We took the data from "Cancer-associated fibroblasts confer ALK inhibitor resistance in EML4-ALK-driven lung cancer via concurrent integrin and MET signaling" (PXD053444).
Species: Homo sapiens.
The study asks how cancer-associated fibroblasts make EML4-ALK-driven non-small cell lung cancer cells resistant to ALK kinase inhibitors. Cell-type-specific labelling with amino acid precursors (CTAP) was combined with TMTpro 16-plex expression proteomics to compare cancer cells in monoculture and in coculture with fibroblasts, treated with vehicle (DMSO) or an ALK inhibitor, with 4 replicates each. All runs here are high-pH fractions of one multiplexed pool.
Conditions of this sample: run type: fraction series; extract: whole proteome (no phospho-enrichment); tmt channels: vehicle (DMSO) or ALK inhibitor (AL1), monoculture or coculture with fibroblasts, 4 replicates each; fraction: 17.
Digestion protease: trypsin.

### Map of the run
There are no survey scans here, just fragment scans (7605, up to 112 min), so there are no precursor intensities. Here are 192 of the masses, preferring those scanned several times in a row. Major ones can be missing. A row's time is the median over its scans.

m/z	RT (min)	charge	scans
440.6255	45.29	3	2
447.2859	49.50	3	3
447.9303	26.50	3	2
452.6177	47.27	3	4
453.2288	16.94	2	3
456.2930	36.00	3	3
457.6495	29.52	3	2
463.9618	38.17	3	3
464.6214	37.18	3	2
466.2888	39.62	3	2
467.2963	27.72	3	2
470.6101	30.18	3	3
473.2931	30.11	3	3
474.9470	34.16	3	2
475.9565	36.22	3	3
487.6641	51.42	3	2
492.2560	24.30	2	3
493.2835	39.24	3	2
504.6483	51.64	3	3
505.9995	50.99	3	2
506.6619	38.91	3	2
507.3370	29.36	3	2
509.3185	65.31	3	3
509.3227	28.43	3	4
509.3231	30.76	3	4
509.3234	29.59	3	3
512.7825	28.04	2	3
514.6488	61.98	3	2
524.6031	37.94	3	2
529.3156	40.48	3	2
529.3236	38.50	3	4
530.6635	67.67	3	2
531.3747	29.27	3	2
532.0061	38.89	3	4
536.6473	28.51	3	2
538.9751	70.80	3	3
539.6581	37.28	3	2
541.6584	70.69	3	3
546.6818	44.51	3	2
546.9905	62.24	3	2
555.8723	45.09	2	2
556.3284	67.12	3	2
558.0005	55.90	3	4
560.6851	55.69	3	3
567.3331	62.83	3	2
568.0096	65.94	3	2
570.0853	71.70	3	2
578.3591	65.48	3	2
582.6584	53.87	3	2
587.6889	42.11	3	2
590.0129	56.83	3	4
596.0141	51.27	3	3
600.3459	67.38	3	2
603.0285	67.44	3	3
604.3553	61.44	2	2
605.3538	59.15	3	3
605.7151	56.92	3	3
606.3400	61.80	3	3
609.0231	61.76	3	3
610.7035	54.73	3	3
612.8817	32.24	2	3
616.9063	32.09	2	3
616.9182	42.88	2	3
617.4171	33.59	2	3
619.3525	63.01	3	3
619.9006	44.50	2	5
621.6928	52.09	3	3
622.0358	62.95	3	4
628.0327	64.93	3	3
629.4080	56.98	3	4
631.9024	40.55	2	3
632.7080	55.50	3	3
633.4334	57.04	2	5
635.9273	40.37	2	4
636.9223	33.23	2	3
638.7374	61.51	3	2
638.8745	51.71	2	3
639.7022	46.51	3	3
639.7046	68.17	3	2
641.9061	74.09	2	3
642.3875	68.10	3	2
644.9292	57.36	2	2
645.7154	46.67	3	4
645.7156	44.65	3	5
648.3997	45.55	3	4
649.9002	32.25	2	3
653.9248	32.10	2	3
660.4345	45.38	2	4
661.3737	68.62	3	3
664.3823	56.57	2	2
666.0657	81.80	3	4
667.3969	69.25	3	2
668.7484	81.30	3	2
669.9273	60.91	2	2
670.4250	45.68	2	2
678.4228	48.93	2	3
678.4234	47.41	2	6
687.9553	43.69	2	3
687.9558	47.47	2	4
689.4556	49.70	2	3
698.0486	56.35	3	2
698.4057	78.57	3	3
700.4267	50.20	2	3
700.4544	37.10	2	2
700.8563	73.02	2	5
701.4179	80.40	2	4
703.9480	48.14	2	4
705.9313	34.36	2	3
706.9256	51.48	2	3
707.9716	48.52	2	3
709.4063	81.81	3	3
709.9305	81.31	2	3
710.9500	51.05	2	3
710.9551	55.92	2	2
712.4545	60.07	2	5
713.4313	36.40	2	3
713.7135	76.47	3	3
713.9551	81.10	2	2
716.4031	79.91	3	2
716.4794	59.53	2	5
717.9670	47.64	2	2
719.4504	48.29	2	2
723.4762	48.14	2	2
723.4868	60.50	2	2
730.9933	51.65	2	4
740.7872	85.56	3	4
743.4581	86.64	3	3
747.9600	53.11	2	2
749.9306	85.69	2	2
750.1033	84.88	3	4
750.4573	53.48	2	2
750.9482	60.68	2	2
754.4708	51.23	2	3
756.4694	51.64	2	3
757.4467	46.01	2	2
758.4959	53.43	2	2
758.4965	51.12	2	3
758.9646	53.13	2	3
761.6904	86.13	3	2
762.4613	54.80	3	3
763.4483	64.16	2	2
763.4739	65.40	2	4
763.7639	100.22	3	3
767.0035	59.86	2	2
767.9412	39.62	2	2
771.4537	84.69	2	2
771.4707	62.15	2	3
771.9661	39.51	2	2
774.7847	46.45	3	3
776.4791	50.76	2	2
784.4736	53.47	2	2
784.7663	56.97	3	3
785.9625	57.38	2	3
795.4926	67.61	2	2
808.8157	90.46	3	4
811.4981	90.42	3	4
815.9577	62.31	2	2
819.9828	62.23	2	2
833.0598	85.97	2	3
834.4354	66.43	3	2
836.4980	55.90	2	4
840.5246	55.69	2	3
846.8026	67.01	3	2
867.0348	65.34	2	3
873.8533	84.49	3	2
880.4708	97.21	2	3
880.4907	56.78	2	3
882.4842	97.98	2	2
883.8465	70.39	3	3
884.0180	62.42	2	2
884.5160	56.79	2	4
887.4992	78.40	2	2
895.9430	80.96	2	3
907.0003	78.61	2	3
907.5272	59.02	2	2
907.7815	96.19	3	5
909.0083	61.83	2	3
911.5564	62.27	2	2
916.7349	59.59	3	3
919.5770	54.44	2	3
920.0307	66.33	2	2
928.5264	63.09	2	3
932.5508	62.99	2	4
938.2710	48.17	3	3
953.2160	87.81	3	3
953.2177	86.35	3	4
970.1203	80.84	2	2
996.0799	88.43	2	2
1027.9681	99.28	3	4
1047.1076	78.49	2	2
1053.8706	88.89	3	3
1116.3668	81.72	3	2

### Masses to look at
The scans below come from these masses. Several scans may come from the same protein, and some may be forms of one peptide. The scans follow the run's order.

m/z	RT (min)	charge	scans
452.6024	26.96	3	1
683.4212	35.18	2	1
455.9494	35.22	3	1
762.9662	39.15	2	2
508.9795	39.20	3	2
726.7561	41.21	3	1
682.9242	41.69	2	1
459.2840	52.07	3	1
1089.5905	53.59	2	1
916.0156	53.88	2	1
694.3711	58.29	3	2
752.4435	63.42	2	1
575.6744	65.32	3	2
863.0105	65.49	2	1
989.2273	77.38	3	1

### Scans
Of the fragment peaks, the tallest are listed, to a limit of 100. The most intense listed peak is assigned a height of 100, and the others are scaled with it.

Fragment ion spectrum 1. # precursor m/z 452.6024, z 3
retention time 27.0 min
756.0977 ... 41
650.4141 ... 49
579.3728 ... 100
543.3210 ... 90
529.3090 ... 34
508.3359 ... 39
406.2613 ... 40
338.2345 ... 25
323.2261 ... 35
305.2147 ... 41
Identified fragments:
508.3359 y2 +GK(tmtpro)
579.3728 y3 +A
650.4141 y4 +A
406.2613 b1 +(tmtpro)-T
543.3210 b2 +H
305.2147 intact tag
Plausible peptides:
1. (tmtpro)-THYAAGK(tmtpro) [99%]

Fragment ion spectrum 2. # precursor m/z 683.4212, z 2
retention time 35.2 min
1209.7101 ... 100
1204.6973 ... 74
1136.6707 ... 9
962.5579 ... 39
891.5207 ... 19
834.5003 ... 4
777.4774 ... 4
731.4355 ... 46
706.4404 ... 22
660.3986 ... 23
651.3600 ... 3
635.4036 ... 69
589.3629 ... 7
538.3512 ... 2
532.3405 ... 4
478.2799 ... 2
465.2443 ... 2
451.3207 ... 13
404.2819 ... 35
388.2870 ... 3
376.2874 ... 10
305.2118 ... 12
Identified fragments:
451.3207 y1 +K(tmtpro)
538.3512 y2 +S
635.4036 y3 +P
706.4404 y4 +A
777.4774 y5 +A
834.5003 y6 +G
891.5207 y7 +G
962.5579 y8 +A
404.2819 b1 +(tmtpro)-V
532.3405 b3 +AG
589.3629 b4 +G
660.3986 b5 +A
731.4355 b6 +A
376.2874 a1
305.2118 intact tag
Plausible peptides:
1. (tmtpro)-VAGGAAPSK(tmtpro) [90%]

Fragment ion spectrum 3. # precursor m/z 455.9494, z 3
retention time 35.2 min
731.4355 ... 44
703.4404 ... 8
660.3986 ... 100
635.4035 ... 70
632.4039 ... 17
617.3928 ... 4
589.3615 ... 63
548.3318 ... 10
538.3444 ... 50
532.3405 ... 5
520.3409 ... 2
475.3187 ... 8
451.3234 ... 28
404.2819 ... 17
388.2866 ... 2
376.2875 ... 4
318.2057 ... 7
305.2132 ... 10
The same neutral mass as scan 2, at another charge and at about the same time. Recurring here: scan 2's b1, b3, b4, b5, b6, y1 and y3.
Identified fragments:
451.3234 y1 +K(tmtpro)
635.4035 y3 +PS
318.2057 y3^2
404.2819 b1 +(tmtpro)-V
475.3187 b2 +A
532.3405 b3 +G
589.3615 b4 +G
660.3986 b5 +A
731.4355 b6 +A
520.3409 y2-H2O
617.3928 y3-H2O
376.2875 a1
632.4039 a5
703.4404 a6
305.2132 intact tag
Plausible peptides:
1. (tmtpro)-VAGGAAPSK(tmtpro) [90%]

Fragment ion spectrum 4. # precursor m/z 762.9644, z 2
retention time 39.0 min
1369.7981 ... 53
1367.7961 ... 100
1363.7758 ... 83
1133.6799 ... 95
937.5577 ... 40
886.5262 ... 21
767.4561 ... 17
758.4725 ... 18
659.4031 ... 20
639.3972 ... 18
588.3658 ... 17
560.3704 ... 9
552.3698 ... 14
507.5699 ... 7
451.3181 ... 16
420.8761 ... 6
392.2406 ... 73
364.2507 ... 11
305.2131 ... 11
Identified fragments:
451.3181 y1 +K(tmtpro)
552.3698 y2 +T
639.3972 y3 +S
767.4561 y4 +Q
937.5577 y6 +AV
1133.6799 y8 +PV
392.2406 b1 +(tmtpro)-S
588.3658 b3 +PV
659.4031 b4 +A
758.4725 b5 +V
886.5262 b6 +Q
364.2507 a1
560.3704 a3
305.2131 intact tag
Plausible peptides:
1. (tmtpro)-SPVAVQSTK(tmtpro) [99%]

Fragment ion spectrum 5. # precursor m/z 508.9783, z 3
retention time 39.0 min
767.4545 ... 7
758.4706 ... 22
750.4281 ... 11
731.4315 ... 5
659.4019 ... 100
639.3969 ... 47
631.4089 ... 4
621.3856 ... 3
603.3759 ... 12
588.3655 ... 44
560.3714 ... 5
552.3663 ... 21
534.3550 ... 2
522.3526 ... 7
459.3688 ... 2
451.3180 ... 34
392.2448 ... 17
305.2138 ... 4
Same neutral mass as scan 4, in a different charge state and at about the same time. The peaks in common include scan 4's b1, b3, b4, b5, y1, y2, y3 and y4.
Identified fragments:
451.3180 y1 +K(tmtpro)
552.3663 y2 +T
639.3969 y3 +S
767.4545 y4 +Q
392.2448 b1 +(tmtpro)-S
588.3655 b3 +PV
659.4019 b4 +A
758.4706 b5 +V
534.3550 y2-H2O
621.3856 y3-H2O
750.4281 y4-NH3
560.3714 a3
631.4089 a4
305.2138 intact tag
Plausible peptides:
1. (tmtpro)-SPVAVQSTK(tmtpro) [99%]

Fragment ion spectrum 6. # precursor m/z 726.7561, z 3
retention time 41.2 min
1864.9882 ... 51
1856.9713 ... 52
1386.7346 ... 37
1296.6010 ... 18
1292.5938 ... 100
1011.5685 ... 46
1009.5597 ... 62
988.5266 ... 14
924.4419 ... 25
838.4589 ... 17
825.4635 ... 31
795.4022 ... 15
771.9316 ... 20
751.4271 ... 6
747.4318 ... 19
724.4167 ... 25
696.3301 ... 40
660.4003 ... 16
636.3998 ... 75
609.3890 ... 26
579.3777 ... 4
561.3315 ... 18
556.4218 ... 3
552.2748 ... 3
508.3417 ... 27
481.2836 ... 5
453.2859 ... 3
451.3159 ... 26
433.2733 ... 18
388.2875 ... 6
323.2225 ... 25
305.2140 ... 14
Identified fragments:
451.3159 y1 +K(tmtpro)
579.3777 y2 +Q
636.3998 y3 +G
751.4271 y4 +D
838.4589 y5 +S
433.2733 b1 +(tmtpro)-Q
561.3315 b2 +Q
660.4003 b3 +V
747.4318 b4 +S
771.9316 b11^2
305.2140 intact tag
Plausible peptides:
1. (tmtpro)-QQVSPIRNLSDGQK(tmtpro) [99%]

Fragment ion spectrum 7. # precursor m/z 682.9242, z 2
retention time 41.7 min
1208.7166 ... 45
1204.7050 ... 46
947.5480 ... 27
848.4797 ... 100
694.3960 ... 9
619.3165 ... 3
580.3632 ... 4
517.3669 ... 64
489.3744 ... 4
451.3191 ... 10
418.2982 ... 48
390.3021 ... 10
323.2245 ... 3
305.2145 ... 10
Identified fragments:
451.3191 y1 +K(tmtpro)
580.3632 y2 +E
848.4797 y5 +PGN
947.5480 y6 +V
418.2982 b1 +(tmtpro)-I
517.3669 b2 +V
390.3021 a1
489.3744 a2
305.2145 intact tag
Plausible peptides:
1. (tmtpro)-IVPGNEK(tmtpro) [99%]

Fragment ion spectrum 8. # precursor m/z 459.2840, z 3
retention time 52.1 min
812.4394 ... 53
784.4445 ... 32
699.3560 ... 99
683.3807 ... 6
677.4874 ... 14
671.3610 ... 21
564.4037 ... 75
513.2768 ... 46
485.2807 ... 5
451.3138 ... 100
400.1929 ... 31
Identified fragments:
564.4037 y2 +LK(tmtpro)
677.4874 y3 +L
400.1929 b3 +RNE
513.2768 b4 +I
699.3560 b5 +W
812.4394 b6 +L
485.2807 a4
671.3610 a5
784.4445 a6
Plausible peptides:
1. RNEIWLLK(tmtpro) [99%]

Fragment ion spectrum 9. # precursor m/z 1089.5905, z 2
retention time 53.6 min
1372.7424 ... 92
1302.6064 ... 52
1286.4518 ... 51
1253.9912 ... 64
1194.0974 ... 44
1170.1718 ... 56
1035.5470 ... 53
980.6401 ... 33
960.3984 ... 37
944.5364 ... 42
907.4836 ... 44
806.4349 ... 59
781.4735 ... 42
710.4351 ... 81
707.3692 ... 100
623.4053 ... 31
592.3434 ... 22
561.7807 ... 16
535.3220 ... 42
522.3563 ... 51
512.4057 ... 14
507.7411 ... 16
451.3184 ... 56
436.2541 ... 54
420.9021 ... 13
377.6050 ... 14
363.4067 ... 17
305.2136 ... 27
Identified fragments:
451.3184 y1 +K(tmtpro)
522.3563 y2 +A
623.4053 y3 +T
710.4351 y4 +S
781.4735 y5 +A
944.5364 y6 +Y
1372.7424 y11
436.2541 b1 +(tmtpro)-M
535.3220 b2 +V
592.3434 b3 +G
707.3692 b4 +D
806.4349 b5 +V
907.4836 b6 +T
1035.5470 b8 +GA
305.2136 intact tag
Plausible peptides:
1. (tmtpro)-MVGDVTGAQAYASTAK(tmtpro) [99%]

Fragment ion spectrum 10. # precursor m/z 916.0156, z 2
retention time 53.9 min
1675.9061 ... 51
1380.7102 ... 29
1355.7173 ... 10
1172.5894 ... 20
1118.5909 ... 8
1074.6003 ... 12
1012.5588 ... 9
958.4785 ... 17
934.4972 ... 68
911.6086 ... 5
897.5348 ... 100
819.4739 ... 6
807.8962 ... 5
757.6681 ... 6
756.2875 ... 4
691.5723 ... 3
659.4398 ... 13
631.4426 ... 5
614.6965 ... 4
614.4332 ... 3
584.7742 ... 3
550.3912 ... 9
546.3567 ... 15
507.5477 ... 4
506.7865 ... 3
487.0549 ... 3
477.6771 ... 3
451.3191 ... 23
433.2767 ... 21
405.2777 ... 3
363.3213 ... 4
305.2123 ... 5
Identified fragments:
451.3191 y1 +K(tmtpro)
550.3912 y2 +V
897.5348 y5 +PSY
1012.5588 y6 +D
506.7865 y6^2
1172.5894 y7 +C(cam)
433.2767 b1 +(tmtpro)-Q
546.3567 b2 +L
659.4398 b3 +I
819.4739 b4 +C(cam)
934.4972 b5 +D
1118.5909 b7 +PS
1380.7102 b9 +YV
405.2777 a1
631.4426 a3
305.2123 intact tag
Plausible peptides:
1. (tmtpro)-QLIC(cam)DPSYVK(tmtpro) [99%]

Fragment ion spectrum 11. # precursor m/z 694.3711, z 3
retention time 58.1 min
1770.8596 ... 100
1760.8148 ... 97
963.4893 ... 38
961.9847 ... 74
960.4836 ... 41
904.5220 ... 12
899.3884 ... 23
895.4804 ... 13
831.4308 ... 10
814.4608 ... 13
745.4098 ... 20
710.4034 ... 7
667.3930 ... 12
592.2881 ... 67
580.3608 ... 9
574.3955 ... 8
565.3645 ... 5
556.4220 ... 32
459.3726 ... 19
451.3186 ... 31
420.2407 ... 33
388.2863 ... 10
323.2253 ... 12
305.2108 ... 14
Identified fragments:
451.3186 y1 +K(tmtpro)
580.3608 y2 +E
667.3930 y3 +S
814.4608 y4 +F
745.4098 y9^2
831.4308 y11^2 +GD
420.2407 b1 +(tmtpro)-D
592.2881 b3 +GD
899.3884 b5 +FC(cam)
Plausible peptides:
1. (tmtpro)-DGDFC(cam)IRVFSEK(tmtpro) [99%]

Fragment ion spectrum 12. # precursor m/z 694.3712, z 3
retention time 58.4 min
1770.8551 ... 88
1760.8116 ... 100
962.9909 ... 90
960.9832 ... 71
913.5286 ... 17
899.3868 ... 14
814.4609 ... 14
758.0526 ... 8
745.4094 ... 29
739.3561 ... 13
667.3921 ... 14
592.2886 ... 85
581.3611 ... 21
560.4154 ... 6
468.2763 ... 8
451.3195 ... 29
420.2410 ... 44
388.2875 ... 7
The same precursor as scan 11 and at about the same time. Shared peaks include scan 11's b1, b3, b5, y1, y3, y4 and y9^2.
Identified fragments:
451.3195 y1 +K(tmtpro)
667.3921 y3 +SE
814.4609 y4 +F
913.5286 y5 +V
745.4094 y9^2
420.2410 b1 +(tmtpro)-D
592.2886 b3 +GD
739.3561 b4 +F
899.3868 b5 +C(cam)
Plausible peptides:
1. (tmtpro)-DGDFC(cam)IRVFSEK(tmtpro) [99%]

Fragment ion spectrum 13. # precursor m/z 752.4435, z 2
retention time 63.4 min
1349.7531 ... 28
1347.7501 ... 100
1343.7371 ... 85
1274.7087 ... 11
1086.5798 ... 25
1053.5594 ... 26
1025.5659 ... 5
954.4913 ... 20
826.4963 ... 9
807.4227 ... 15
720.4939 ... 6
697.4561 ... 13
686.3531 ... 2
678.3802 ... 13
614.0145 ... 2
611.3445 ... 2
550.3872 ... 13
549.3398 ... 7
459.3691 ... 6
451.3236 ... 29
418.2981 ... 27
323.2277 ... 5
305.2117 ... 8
Identified fragments:
451.3236 y1 +K(tmtpro)
550.3872 y2 +V
697.4561 y3 +F
826.4963 y4 +E
1086.5798 y6 +ME
418.2981 b1 +(tmtpro)-L
549.3398 b2 +M
678.3802 b3 +E
807.4227 b4 +E
954.4913 b5 +F
1053.5594 b6 +V
1025.5659 a6
305.2117 intact tag
Plausible peptides:
1. (tmtpro)-LMEEFVK(tmtpro) [99%]

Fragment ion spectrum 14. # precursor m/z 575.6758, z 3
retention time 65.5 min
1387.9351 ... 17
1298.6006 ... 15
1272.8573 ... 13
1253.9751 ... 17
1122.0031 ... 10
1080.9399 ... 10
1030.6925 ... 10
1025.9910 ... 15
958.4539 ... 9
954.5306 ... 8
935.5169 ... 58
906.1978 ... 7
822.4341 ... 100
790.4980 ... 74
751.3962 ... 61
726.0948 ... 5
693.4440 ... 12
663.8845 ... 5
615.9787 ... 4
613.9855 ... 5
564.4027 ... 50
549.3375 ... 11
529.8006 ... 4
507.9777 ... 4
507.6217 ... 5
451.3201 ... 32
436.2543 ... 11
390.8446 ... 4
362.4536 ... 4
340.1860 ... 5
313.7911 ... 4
Identified fragments:
451.3201 y1 +K(tmtpro)
564.4027 y2 +L
693.4440 y3 +E
790.4980 y4 +P
436.2543 b1 +(tmtpro)-M
549.3375 b2 +I
751.3962 b4 +SD
822.4341 b5 +A
935.5169 b6 +I
340.1860 int IPE
Plausible peptides:
1. (tmtpro)-MISDAIPELK(tmtpro) [99%]

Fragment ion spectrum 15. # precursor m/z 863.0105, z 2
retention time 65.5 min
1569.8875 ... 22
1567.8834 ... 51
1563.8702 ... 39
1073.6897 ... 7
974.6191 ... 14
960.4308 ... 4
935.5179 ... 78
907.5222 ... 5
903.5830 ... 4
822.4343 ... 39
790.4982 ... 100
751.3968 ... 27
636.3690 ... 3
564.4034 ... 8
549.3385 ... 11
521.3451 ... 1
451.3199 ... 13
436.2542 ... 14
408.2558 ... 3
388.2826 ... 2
Same neutral mass as scan 14, at another charge and at about the same time. Shared peaks include scan 14's b1, b2, b4, b5, b6, y1, y2 and y4.
Identified fragments:
451.3199 y1 +K(tmtpro)
564.4034 y2 +L
790.4982 y4 +PE
903.5830 y5 +I
974.6191 y6 +A
436.2542 b1 +(tmtpro)-M
549.3385 b2 +I
636.3690 b3 +S
751.3968 b4 +D
822.4343 b5 +A
935.5179 b6 +I
408.2558 a1
521.3451 a2
907.5222 a6
Plausible peptides:
1. (tmtpro)-MISDAIPELK(tmtpro) [99%]

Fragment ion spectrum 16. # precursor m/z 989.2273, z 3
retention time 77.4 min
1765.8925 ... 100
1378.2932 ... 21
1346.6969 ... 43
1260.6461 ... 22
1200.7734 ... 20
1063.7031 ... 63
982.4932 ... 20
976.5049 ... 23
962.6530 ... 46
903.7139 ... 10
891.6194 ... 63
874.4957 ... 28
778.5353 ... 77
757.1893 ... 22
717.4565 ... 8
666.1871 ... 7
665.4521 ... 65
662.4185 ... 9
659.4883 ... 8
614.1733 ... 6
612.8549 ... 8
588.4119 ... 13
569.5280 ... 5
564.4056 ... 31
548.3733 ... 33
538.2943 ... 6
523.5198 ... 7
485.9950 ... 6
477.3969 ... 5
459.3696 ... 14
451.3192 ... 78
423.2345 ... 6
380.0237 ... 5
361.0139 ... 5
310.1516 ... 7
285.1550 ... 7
Identified fragments:
451.3192 y1 +K(tmtpro)
564.4056 y2 +L
665.4521 y3 +T
778.5353 y4 +L
891.6194 y5 +I
962.6530 y6 +A
1063.7031 y7 +T
1200.7734 y8 +H
982.4932 b5
1765.8925 b12
310.1516 int HTA
423.2345 int AIHT
Plausible peptides:
1. (tmtpro)-RYNEDLELEDAIHTAILTLK(tmtpro) [90%]

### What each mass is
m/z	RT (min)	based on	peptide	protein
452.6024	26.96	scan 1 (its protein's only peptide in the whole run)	(tmtpro)-THYAAGK(tmtpro)	DHRS9 (rests on one peptide)
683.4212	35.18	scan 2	(tmtpro)-VAGGAAPSK(tmtpro)	-
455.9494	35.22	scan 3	(tmtpro)-VAGGAAPSK(tmtpro)	-
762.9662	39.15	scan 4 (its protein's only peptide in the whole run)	(tmtpro)-SPVAVQSTK(tmtpro)	ECH1 (rests on one peptide)
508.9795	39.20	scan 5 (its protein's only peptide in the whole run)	(tmtpro)-SPVAVQSTK(tmtpro)	ECH1 (rests on one peptide)
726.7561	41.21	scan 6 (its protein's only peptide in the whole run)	(tmtpro)-QQVSPIRNLSDGQK(tmtpro)	ABCF2 (rests on one peptide)
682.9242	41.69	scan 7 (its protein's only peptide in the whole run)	(tmtpro)-IVPGNEK(tmtpro)	DNTTIP2 (rests on one peptide)
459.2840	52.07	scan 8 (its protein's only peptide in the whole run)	RNEIWLLK(tmtpro)	HEBP1 (rests on one peptide)
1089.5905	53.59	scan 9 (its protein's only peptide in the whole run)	(tmtpro)-MVGDVTGAQAYASTAK(tmtpro)	IFITM2 (or a close relative) (rests on one peptide)
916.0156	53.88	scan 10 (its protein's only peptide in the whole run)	(tmtpro)-QLIC(cam)DPSYVK(tmtpro)	GDI2 (rests on one peptide)
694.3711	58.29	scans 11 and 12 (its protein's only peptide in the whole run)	(tmtpro)-DGDFC(cam)IRVFSEK(tmtpro)	CAPN2 (rests on one peptide)
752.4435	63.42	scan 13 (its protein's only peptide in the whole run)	(tmtpro)-LMEEFVK(tmtpro)	LMCD1 (rests on one peptide)
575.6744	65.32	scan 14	(tmtpro)-MISDAIPELK(tmtpro)	MDH2
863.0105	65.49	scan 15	(tmtpro)-MISDAIPELK(tmtpro)	MDH2
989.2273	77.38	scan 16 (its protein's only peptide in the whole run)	(tmtpro)-RYNEDLELEDAIHTAILTLK(tmtpro)	PSMA2 (rests on one peptide)